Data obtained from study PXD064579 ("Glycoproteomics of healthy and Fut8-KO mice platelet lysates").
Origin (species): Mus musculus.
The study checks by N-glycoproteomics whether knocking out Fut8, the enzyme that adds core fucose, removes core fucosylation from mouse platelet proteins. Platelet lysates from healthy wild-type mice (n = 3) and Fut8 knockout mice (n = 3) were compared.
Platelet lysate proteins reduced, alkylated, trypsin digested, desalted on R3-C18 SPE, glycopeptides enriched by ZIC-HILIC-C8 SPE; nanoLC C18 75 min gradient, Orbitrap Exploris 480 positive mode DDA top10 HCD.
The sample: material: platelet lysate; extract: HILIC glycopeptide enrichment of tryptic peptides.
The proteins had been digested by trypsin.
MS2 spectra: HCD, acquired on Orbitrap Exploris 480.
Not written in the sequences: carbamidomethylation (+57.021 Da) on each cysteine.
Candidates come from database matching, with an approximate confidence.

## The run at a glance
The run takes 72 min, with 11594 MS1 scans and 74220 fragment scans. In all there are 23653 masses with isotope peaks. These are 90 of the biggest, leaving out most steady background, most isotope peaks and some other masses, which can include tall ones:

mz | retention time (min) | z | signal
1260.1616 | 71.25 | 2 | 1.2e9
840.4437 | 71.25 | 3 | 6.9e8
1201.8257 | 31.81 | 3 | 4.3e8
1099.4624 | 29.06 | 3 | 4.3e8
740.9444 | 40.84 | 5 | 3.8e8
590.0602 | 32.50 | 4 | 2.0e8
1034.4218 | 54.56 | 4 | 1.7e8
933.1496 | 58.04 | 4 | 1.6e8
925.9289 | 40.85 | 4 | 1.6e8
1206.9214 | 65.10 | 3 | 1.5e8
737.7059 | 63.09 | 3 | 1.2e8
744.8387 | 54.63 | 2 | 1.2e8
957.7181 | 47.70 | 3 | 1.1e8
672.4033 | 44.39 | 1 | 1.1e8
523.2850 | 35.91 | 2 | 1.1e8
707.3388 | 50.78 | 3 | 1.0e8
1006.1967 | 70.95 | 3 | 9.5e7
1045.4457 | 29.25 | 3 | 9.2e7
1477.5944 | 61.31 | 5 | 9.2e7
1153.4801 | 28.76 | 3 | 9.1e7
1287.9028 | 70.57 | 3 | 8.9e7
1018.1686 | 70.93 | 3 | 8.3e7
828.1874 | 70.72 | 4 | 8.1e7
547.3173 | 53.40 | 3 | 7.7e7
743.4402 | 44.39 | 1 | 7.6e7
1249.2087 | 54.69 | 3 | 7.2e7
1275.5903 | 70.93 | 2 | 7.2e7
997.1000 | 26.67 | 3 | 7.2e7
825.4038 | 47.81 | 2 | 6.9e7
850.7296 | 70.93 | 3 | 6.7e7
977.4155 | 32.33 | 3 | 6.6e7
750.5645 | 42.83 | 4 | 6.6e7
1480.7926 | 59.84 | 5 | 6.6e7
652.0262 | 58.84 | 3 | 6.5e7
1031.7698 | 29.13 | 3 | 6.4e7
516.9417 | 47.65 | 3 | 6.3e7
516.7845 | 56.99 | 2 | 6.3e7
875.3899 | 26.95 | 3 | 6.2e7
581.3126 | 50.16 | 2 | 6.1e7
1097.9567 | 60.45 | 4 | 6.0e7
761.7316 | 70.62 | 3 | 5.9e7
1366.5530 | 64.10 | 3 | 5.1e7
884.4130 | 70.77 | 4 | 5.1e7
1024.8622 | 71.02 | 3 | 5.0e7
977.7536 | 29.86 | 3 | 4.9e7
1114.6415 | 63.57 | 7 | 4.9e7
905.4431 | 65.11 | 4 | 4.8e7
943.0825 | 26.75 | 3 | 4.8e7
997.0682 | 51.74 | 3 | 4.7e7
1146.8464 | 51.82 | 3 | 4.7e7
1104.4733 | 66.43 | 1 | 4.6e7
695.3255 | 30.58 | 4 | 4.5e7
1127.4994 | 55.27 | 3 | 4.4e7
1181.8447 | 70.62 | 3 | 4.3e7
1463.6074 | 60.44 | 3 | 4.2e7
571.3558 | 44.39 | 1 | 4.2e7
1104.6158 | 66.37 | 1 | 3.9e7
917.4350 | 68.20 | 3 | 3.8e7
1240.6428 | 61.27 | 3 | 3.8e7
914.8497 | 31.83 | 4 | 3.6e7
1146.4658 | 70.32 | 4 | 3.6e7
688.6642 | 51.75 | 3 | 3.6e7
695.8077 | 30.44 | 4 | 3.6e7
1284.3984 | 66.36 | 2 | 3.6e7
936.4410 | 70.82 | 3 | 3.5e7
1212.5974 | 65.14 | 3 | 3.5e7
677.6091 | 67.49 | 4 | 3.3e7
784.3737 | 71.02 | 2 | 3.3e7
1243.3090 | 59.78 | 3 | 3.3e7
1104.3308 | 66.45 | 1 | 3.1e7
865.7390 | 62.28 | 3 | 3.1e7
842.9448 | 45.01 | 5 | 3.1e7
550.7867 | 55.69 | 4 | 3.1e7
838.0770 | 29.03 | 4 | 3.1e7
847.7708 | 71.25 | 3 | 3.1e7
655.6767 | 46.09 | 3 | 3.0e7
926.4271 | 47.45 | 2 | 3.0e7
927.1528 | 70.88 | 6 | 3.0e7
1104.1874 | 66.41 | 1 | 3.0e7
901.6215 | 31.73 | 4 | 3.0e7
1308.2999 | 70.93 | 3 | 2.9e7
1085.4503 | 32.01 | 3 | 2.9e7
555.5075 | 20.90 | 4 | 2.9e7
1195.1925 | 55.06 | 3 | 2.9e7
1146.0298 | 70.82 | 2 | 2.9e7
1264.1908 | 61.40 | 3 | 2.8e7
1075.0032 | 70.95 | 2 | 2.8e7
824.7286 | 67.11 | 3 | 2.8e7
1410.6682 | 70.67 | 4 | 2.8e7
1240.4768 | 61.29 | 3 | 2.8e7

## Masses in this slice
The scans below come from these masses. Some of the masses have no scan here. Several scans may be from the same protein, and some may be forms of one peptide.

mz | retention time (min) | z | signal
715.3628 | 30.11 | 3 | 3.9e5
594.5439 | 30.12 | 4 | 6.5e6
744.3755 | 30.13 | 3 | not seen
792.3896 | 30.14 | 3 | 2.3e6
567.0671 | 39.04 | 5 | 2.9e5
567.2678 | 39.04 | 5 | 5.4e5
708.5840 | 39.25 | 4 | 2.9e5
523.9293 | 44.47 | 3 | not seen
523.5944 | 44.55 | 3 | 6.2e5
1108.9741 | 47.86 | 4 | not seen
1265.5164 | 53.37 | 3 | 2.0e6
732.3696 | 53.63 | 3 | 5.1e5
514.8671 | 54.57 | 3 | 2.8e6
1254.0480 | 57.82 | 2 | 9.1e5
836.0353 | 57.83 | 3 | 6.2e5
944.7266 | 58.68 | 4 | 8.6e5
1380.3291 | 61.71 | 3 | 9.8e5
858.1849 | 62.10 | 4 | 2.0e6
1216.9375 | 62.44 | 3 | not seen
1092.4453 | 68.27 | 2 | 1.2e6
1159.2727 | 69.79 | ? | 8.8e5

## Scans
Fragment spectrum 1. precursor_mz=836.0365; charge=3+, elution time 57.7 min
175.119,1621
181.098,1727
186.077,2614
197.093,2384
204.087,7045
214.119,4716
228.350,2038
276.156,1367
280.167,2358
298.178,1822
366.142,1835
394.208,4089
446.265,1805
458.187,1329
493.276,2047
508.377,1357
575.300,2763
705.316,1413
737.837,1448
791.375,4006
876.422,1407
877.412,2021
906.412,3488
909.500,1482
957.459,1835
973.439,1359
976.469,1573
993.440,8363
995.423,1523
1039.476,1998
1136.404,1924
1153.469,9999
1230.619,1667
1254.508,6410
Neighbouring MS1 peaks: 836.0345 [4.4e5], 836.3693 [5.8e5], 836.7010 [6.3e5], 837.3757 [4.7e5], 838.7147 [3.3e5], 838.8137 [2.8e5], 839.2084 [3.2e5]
Likeliest peptide: VNPTVTFSENYTCSDSEEGLEK, highly likely
From: cGMP-inhibited 3',5'-cyclic phosphodiesterase 3A (Pde3a, Q9Z0X4)
Peak assignments: b2-NH3 at 197.093, b2 at 214.119, y2 at 276.156, int PTV-H2O at 280.167, int PTV at 298.178, b4-H2O at 394.208, y4 at 446.265, b5-H2O at 493.276, y5 at 575.300, y7 at 791.375, y8 at 906.412, b9-H2O at 957.459, y9 at 993.440, y10 at 1153.469, y11 at 1254.508

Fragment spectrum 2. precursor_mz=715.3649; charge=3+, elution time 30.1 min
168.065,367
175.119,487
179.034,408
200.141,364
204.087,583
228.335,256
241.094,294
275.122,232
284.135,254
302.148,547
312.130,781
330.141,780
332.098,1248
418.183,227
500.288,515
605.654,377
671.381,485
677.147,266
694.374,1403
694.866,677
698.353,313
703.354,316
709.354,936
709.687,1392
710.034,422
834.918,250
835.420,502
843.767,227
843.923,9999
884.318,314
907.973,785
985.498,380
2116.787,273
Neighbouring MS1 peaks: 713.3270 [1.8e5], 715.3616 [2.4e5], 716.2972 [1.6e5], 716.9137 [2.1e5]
Likeliest peptide: GGSGAKPSDTASEATRPATLNR, highly likely
From: Eukaryotic translation initiation factor 4 gamma 1 (Eif4g1, Q6NZJ6)
Peak assignments: y1 at 175.119, int AK at 200.141, b4-H2O at 241.094, a5 at 302.148, b5-H2O at 312.130, b5 at 330.141, y9++ at 500.288, y6 at 671.381, y13++ at 694.374, p-H2O+++ at 709.354, p-NH3+++ at 709.687, y16-H2O++ at 834.918, y16-H2O++ M+1 at 835.420, y16++ at 843.923, y17++ at 907.973

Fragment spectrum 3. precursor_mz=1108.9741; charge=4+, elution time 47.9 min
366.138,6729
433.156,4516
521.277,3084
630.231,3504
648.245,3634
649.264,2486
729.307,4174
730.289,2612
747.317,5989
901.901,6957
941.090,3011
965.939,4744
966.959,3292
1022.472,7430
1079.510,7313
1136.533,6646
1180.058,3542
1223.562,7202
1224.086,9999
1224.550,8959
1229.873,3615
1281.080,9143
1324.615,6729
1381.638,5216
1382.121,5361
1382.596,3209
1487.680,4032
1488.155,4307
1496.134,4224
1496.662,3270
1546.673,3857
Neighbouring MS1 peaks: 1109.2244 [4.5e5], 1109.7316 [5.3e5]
Likeliest peptide: TDDTSQVTSDYETNNNSDSSDILQNEEEAECQREPQRK, highly likely
From: cGMP-inhibited 3',5'-cyclic phosphodiesterase 3A (Pde3a, Q9Z0X4)
Peak assignments: b4 at 433.156, b6-H2O at 630.231, b6 at 648.245, b7-H2O at 729.307, b7-NH3 at 730.289, b7 at 747.317, y14++ at 901.901, y15++ at 965.939, y16++ at 1022.472, y18++ at 1136.533, y19++ at 1180.058, y20++ at 1223.562, y21++ at 1281.080, y22++ at 1324.615, y23++ at 1381.638

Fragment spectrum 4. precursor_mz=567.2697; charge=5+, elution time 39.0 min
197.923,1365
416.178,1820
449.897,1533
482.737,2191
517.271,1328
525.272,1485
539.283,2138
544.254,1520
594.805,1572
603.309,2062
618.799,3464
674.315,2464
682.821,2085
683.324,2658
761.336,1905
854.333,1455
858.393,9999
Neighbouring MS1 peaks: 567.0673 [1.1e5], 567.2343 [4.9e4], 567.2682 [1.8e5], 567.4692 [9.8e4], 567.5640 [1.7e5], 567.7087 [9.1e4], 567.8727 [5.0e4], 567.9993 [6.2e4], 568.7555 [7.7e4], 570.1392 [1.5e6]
Likeliest peptide: KKNGNYCVLQM[Oxidation]DQSYKPDENEVR at M+1, highly likely
From: Bifunctional purine biosynthesis protein ATIC (Atic, Q9CWJ9)
Peak assignments: b8++ at 482.737, y4 at 517.271, b5-NH3 at 525.272, b9++ at 539.283, b10-NH3++ at 594.805, b10++ at 603.309, y10++ at 618.799, y11-NH3++ at 674.315, y11++ at 682.821, y11++ M+1 at 683.324, y6 at 761.336, y7 at 858.393

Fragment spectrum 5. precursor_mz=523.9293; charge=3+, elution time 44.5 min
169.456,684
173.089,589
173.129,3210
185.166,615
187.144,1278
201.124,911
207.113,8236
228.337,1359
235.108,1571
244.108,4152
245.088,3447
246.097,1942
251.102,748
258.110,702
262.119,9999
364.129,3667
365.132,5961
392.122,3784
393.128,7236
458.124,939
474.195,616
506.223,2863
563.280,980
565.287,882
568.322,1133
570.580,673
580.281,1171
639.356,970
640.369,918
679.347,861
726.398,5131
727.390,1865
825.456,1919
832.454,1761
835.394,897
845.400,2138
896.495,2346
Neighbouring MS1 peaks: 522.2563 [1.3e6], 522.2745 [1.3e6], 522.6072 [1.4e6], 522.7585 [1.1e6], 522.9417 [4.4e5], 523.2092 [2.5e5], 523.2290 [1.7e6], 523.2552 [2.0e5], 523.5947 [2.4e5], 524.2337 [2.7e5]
Likeliest peptide: SFTSSYAVSAANHVK at M+1, highly likely
From: cGMP-inhibited 3',5'-cyclic phosphodiesterase 3A (Pde3a, Q9Z0X4)
Peak assignments: a2 at 207.113, b2 at 235.108, y11-NH3++ at 565.287, y5 at 568.322, y6 at 639.356, y7 at 726.398, y8 at 825.456, y9 at 896.495

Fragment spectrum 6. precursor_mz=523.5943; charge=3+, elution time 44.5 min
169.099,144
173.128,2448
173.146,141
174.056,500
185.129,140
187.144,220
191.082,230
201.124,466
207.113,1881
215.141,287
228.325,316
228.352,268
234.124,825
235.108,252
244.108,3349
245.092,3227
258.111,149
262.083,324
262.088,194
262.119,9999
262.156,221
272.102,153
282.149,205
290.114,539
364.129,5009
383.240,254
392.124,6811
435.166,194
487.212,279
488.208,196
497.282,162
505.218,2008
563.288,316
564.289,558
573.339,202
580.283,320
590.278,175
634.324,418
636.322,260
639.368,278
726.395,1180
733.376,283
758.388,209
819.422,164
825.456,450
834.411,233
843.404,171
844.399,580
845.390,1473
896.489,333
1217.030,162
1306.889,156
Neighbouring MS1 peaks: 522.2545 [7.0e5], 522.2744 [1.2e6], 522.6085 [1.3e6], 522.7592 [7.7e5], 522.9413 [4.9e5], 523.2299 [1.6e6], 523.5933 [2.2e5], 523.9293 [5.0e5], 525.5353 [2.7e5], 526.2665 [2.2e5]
Likeliest peptide: SFTSSYAVSAANHVK, highly likely
From: cGMP-inhibited 3',5'-cyclic phosphodiesterase 3A (Pde3a, Q9Z0X4)
Peak assignments: a2 at 207.113, b2 at 235.108, y3 at 383.240, y4 at 497.282, y6 at 639.368, y7 at 726.395, y8 at 825.456, b8 at 843.404, y9 at 896.489

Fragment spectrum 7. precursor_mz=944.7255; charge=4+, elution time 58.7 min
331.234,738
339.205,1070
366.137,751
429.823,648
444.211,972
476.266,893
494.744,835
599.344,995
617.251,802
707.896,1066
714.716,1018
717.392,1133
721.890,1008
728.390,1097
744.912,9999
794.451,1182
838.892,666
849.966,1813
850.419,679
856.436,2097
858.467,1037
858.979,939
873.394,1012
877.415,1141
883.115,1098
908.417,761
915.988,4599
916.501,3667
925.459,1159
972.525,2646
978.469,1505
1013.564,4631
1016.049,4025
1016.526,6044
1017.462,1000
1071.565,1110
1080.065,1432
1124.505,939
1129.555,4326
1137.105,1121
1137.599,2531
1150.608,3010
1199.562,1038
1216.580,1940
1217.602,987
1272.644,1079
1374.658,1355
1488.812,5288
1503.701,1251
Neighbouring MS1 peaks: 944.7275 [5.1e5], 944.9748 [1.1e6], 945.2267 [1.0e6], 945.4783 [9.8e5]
Likeliest peptide: KVIEEEQCLSGTENQSLDQVPLQHPSEQIQAIK, almost certain
From: cGMP-inhibited 3',5'-cyclic phosphodiesterase 3A (Pde3a, Q9Z0X4)
Peak assignments: y3 at 331.234, int PLQ at 339.205, int QSLD at 444.211, b5 at 599.344, b6 at 728.390, y13++ at 744.912, y14++ at 794.451, y15-NH3++ at 849.966, b7 at 856.436, y15++ at 858.467, b15++ at 873.394, y24+++ at 883.115, b16-NH3++ at 908.417, y16++ at 915.988, y8 at 916.501, y17++ at 972.525, y9 at 1013.564, y18++ at 1016.049, y19-NH3++ at 1071.565, y19++ at 1080.065, b9 at 1129.555, y20++ at 1137.105, y20++ M+1 at 1137.599, y10 at 1150.608, b10-NH3 at 1199.562, b10 at 1216.580, b12 at 1374.658, y13 at 1488.812, b13 at 1503.701

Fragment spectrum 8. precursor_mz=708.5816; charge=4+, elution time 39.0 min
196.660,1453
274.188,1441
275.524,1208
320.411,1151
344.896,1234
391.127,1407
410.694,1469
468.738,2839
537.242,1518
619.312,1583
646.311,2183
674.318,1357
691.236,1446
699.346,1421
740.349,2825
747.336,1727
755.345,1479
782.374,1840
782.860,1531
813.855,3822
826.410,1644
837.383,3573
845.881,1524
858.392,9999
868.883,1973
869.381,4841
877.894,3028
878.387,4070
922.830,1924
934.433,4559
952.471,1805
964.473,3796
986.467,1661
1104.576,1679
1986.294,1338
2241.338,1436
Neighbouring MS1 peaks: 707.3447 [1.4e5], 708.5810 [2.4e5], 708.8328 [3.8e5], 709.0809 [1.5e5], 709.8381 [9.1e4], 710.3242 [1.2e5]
Likeliest peptide: KKNGNYCVLQM[Oxidation]DQSYKPDENEVR, highly likely
From: Bifunctional purine biosynthesis protein ATIC (Atic, Q9CWJ9)
Peak assignments: y2 at 274.188, int QM[Oxidation]D at 391.127, y5 at 646.311, y11-NH3++ at 674.318, y12++ at 740.349, y13++ at 813.855, y7 at 858.392, y14-H2O++ at 868.883, y14-NH3++ at 869.381, y14++ at 877.894, y15++ at 934.433, b8 at 964.473

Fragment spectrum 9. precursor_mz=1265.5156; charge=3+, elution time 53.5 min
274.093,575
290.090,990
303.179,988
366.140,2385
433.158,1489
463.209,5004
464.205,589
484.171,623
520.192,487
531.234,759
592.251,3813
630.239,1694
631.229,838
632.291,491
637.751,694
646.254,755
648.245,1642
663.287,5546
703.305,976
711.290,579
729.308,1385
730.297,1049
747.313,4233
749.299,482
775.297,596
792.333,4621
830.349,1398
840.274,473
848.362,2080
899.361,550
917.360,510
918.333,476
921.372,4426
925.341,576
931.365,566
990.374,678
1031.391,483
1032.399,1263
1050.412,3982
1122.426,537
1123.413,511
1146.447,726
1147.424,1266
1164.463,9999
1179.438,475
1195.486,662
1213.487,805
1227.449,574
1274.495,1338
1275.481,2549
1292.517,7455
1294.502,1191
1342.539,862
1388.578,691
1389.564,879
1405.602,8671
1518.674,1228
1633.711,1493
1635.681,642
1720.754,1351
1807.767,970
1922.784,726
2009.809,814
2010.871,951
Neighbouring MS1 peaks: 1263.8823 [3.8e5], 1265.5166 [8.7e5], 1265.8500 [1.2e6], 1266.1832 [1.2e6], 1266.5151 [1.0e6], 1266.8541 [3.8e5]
Compared with scan 3, the neutral mass is about 638.34 Da lighter. The peaks in common include that scan's b4, b6 and b7. Shifted by that mass, divided by the ion's charge: that scan's y16++ to 703.305 (y11++ here).
Likeliest peptide: TDDTSQVTSDYETNNNSDSSDILQNEEEAECQR, almost certain
From: cGMP-inhibited 3',5'-cyclic phosphodiesterase 3A (Pde3a, Q9Z0X4)
Peak assignments: y2 at 303.179, b4 at 433.158, y3 at 463.209, b5 at 520.192, y4 at 592.251, b6-H2O at 630.239, b6-NH3 at 631.229, y10-H2O++ at 637.751, y5-NH3 at 646.254, b6 at 648.245, y5 at 663.287, y11++ at 703.305, b7-H2O at 729.308, b7-NH3 at 730.297, b7 at 747.313, y6-NH3 at 775.297, y6 at 792.333, b8-H2O at 830.349, b8 at 848.362, y7 at 921.372, b10-H2O at 1032.399, b10 at 1050.412, y9-H2O at 1146.447, y9-NH3 at 1147.424, y9 at 1164.463, b11-H2O at 1195.486, b11 at 1213.487, y10-H2O at 1274.495, y10-NH3 at 1275.481, y10 at 1292.517, b12 at 1342.539, y11-NH3 at 1388.578, y11 at 1405.602, y12 at 1518.674, y13 at 1633.711, y14 at 1720.754, y15 at 1807.767, y16 at 1922.784, y17 at 2009.809

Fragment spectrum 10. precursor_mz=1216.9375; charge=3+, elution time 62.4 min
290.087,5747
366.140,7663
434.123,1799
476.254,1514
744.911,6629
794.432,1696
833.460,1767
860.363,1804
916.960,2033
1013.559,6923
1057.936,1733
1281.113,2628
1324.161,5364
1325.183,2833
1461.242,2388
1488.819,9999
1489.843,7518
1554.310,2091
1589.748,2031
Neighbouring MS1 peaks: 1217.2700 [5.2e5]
Likeliest peptide: VIEEEQCLSGTENQSLDQVPLQHPSEQIQAIK at M+1, about even
From: cGMP-inhibited 3',5'-cyclic phosphodiesterase 3A (Pde3a, Q9Z0X4), if the peptide is right
Peak assignments: y13++ at 744.911, y14++ at 794.432, y9 at 1013.559, y24++ at 1324.161, y13 at 1488.819

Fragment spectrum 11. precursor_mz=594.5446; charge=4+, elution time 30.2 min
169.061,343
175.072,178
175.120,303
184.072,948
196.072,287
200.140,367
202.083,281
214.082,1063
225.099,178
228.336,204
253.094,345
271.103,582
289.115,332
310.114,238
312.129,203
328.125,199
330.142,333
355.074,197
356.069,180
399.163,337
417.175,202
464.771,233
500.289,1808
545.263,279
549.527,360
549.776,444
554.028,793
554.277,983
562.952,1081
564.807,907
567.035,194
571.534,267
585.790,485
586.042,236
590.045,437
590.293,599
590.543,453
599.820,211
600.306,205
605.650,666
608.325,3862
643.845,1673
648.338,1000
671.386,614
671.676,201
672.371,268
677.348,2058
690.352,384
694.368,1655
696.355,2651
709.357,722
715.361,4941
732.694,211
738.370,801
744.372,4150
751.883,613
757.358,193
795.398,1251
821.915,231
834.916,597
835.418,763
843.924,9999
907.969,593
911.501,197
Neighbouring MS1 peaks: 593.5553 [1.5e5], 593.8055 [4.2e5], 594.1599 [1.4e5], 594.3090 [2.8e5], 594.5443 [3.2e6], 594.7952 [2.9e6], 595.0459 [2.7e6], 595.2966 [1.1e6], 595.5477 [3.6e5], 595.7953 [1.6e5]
Relative to scan 2, the neutral mass is about 231.08 Da heavier. The two peak together, so the shorter may have broken off the longer in the ion source. Shared peaks include scan 2's y1, y6, y9++, y13++, y16++ and y17++.
Likeliest peptide: GSSGGSGAKPSDTASEATRPATLNR, almost certain
From: Eukaryotic translation initiation factor 4 gamma 1 (Eif4g1, Q6NZJ6)
Peak assignments: int SS at 175.072, y1 at 175.120, int SGG-H2O at 184.072, int AK at 200.140, int SGG at 202.083, b3-H2O at 214.082, b4-H2O at 271.103, b4 at 289.115, b5-H2O at 328.125, y8++ at 464.771, y9++ at 500.289, y16+++ at 562.952, y10++ at 564.807, p-H2O++++ at 590.045, p-NH3++++ at 590.293, p-NH3++++ M+1 at 590.543, y17+++ at 605.650, y11++ at 608.325, y12++ at 643.845, y19+++ at 648.338, y6 at 671.386, y20+++ at 677.348, y13++ at 694.368, y21+++ at 696.355, y22+++ at 715.361, y23+++ at 744.372, y14++ at 751.883, y15++ at 795.398, y16-H2O++ at 834.916, y16-NH3++ at 835.418, y16++ at 843.924, y17++ at 907.969, y8-NH3 at 911.501

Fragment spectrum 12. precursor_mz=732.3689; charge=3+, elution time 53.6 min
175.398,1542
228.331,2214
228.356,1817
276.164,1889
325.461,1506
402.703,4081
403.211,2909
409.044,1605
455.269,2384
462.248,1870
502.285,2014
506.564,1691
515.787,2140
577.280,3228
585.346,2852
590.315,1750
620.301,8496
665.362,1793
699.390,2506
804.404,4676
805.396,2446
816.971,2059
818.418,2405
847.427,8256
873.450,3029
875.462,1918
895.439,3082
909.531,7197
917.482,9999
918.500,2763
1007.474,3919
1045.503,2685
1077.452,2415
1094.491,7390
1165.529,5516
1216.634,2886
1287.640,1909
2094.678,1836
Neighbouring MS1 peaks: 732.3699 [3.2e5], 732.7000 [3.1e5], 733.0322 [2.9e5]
Likeliest peptide: VQPHQVDILASCNLSQETR, almost certain
From: CD226 antigen (Cd226, Q8K4F0)
Peak assignments: y2 at 276.164, b7++ at 402.703, b4 at 462.248, b9++ at 515.787, b5 at 590.315, y5 at 620.301, b7 at 804.404, y7 at 847.427, b8 at 917.482, y8 at 1007.474, y9-NH3 at 1077.452, y9 at 1094.491, y10 at 1165.529

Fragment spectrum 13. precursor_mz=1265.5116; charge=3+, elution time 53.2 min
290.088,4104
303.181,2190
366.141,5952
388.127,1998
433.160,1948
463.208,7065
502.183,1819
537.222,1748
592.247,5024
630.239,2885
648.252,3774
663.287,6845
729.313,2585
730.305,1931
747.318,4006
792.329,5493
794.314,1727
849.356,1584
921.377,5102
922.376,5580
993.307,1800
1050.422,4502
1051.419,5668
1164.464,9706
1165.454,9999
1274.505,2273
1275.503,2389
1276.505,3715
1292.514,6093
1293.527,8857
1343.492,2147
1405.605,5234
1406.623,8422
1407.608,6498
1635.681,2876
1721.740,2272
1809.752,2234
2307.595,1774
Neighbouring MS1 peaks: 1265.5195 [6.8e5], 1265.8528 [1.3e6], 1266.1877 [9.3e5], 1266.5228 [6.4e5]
The same precursor as scan 9 and at about the same time. Recurring here: scan 9's y3, y4, y5, y6, y7, y9, y10 and y11.
Likeliest peptide: TDDTSQVTSDYETNNNSDSSDILQNEEEAECQR, highly likely
From: cGMP-inhibited 3',5'-cyclic phosphodiesterase 3A (Pde3a, Q9Z0X4)
Peak assignments: y2 at 303.181, b4 at 433.160, y3 at 463.208, b5-H2O at 502.183, y4 at 592.247, b6-H2O at 630.239, b6 at 648.252, y5 at 663.287, b7-H2O at 729.313, b7 at 747.318, y6 at 792.329, y7 at 921.377, y7 M+1 at 922.376, b10 at 1050.422, b10 M+1 at 1051.419, y9 at 1164.464, y10-H2O at 1274.505, y10-NH3 at 1275.503, y10-NH3 M+1 at 1276.505, y10 at 1292.514, y10 M+1 at 1293.527, y11 at 1405.605

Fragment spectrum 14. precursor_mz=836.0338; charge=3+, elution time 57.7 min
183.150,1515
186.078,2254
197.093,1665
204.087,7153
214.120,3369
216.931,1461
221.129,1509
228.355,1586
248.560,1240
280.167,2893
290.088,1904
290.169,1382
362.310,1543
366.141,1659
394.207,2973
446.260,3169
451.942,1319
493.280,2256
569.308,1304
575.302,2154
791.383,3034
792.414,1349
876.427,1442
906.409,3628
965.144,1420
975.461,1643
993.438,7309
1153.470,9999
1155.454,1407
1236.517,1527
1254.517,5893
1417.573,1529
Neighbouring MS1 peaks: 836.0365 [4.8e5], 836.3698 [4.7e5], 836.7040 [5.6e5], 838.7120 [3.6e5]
Same precursor as scan 1 and at about the same time. Shared peaks include scan 1's b2, y4, y5, y7, y8, y9, y10 and y11.
Likeliest peptide: VNPTVTFSENYTCSDSEEGLEK, highly likely
From: cGMP-inhibited 3',5'-cyclic phosphodiesterase 3A (Pde3a, Q9Z0X4)
Peak assignments: b2-NH3 at 197.093, b2 at 214.120, b4-H2O at 394.207, y4 at 446.260, b5-H2O at 493.280, y5 at 575.302, y7 at 791.383, y8 at 906.409, b9 at 975.461, y9 at 993.438, y10 at 1153.470, y11-H2O at 1236.517, y11 at 1254.517, y12 at 1417.573

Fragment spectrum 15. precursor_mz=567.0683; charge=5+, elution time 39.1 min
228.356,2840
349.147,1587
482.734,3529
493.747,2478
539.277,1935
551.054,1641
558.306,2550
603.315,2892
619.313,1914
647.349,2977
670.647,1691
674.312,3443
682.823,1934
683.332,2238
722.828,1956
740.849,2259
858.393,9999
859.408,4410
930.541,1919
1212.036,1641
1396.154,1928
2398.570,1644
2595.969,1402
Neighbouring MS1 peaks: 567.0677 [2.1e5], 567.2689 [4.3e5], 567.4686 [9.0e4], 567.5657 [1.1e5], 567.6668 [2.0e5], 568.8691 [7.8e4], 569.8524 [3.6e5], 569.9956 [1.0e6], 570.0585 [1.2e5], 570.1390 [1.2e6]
Likeliest peptide: KKNGNYCVLQM[Oxidation]DQSYKPDENEVR, highly likely
From: Bifunctional purine biosynthesis protein ATIC (Atic, Q9CWJ9)
Peak assignments: b8++ at 482.734, y8++ at 493.747, b9++ at 539.277, y11-NH3++ at 674.312, y11++ at 682.823, y7 at 858.393

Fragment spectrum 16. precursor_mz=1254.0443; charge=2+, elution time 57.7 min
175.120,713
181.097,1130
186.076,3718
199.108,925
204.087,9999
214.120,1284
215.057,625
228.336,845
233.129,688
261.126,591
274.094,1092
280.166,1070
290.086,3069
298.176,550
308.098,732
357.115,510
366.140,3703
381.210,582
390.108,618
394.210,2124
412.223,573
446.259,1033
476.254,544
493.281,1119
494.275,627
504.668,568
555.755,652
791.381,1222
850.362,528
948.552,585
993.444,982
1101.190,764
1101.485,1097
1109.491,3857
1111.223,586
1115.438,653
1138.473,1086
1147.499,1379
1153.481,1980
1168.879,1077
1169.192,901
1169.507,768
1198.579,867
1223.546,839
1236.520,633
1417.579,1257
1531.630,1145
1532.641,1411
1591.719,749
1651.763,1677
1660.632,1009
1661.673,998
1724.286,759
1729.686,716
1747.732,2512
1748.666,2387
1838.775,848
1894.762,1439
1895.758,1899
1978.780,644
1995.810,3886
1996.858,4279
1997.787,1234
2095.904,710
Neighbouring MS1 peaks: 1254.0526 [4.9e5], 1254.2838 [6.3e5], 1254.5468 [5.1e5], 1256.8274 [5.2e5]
Likeliest peptide: VNPTVTFSENYTCSDSEEGLEK at M+1, less likely or VNPTVTFSEN[Deamidated]YTCSDSEEGLEK, less likely
The extra dalton could be deamidation or an isotope peak.
From: cGMP-inhibited 3',5'-cyclic phosphodiesterase 3A (Pde3a, Q9Z0X4), if the peptide is right
Peak assignments (top candidate): b2 at 214.120, int PTV-H2O at 280.166, int PTV at 298.176, b4-H2O at 394.210, b4 at 412.223, y4 at 446.259, b5-H2O at 493.281, y7 at 791.381, y9 at 993.444, y20-NH3++ at 1138.473, y10 at 1153.481, y11-H2O at 1236.520, y12 at 1417.579, y13 at 1531.630, y13 M+1 at 1532.641, y14 at 1660.632, y15-H2O at 1729.686, y16 at 1894.762, y16 M+1 at 1895.758, y17-NH3 at 1978.780, y17 at 1995.810

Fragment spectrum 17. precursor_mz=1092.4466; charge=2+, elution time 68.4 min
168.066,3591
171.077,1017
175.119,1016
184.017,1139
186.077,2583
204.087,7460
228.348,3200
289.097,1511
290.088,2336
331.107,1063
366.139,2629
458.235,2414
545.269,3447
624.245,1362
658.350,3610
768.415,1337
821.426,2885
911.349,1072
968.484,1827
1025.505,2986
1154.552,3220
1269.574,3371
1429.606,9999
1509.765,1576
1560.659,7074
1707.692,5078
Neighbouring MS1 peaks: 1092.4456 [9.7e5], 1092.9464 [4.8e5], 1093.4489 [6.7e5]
Likeliest peptide: STCQFMCDEGFYLSGPER, almost certain
From: P-selectin (Selp, Q01102)
Peak assignments: b2-H2O at 171.077, y1 at 175.119, int CQ at 289.097, b3-H2O at 331.107, y4 at 458.235, y5 at 545.269, b5 at 624.245, y6 at 658.350, y8 at 968.484, y9 at 1025.505, y10 at 1154.552, y11 at 1269.574, y12 at 1429.606, y13 at 1560.659

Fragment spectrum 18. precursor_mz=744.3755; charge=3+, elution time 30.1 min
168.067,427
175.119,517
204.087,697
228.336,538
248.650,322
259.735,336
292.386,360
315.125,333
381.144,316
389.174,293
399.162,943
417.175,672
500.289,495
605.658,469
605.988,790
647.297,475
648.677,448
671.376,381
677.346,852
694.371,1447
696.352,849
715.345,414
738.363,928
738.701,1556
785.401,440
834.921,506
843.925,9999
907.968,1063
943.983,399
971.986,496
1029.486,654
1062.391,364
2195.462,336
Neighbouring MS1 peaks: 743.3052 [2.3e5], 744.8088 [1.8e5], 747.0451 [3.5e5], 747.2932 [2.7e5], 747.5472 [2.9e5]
Relative to scan 2, the neutral mass is about 87.03 Da heavier. Recurring here: that scan's y1, y6, y9++, y13++, y16++ and y17++. Moved by the same mass: that scan's b5 to 417.175 (b6 here).
Likeliest peptide: SGGSGAKPSDTASEATRPATLNR, highly likely
From: Eukaryotic translation initiation factor 4 gamma 1 (Eif4g1, Q6NZJ6)
Peak assignments: y1 at 175.119, b6-H2O at 399.162, b6 at 417.175, y9++ at 500.289, y6 at 671.376, y20+++ at 677.346, y13++ at 694.371, y21+++ at 696.352, p-H2O+++ at 738.363, p-NH3+++ at 738.701, y16-H2O++ at 834.921, y16++ at 843.925, y17++ at 907.968, b21++ at 971.986

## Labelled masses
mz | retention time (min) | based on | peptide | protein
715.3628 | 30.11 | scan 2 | GGSGAKPSDTASEATRPATLNR | Eif4g1
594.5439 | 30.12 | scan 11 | GSSGGSGAKPSDTASEATRPATLNR | Eif4g1
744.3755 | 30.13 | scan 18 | SGGSGAKPSDTASEATRPATLNR | Eif4g1
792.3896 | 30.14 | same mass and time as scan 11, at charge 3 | GSSGGSGAKPSDTASEATRPATLNR | Eif4g1
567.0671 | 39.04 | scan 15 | KKNGNYCVLQM[Oxidation]DQSYKPDENEVR | Atic
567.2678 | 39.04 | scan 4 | KKNGNYCVLQM[Oxidation]DQSYKPDENEVR at M+1 | Atic
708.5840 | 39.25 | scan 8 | KKNGNYCVLQM[Oxidation]DQSYKPDENEVR | Atic
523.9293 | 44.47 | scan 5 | SFTSSYAVSAANHVK at M+1 | Pde3a
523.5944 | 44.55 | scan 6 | SFTSSYAVSAANHVK | Pde3a
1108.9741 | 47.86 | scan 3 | TDDTSQVTSDYETNNNSDSSDILQNEEEAECQREPQRK | Pde3a
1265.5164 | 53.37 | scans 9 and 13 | TDDTSQVTSDYETNNNSDSSDILQNEEEAECQR | Pde3a
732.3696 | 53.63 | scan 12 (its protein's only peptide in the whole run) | VQPHQVDILASCNLSQETR | Cd226 (rests on one peptide)
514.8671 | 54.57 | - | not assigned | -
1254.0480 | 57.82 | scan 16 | VNPTVTFSENYTCSDSEEGLEK at M+1 (only a guess) | Pde3a, if the peptide is right
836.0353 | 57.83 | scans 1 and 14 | VNPTVTFSENYTCSDSEEGLEK | Pde3a
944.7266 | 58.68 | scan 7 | KVIEEEQCLSGTENQSLDQVPLQHPSEQIQAIK | Pde3a
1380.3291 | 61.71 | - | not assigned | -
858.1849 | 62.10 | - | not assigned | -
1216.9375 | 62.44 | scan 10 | VIEEEQCLSGTENQSLDQVPLQHPSEQIQAIK at M+1 (uncertain) | Pde3a, if the peptide is right
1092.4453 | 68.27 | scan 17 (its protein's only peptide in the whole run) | STCQFMCDEGFYLSGPER | Selp (rests on one peptide)
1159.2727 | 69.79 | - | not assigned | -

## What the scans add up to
- Scans 1, 3, 5, 6, 7, 9, 13 and 14: 5 peptides of cGMP-inhibited 3',5'-cyclic phosphodiesterase 3A (Pde3a, Q9Z0X4). These scans cover residues 392-413, 492-506, 615-652 and 1088-1120 of its 1141 residues. Scans 10 and 16 may belong here too.
- Scans 2, 11 and 18: 3 peptides of Eukaryotic translation initiation factor 4 gamma 1 (Eif4g1, Q6NZJ6). These scans cover residues 1100-1124 of its 1600 residues.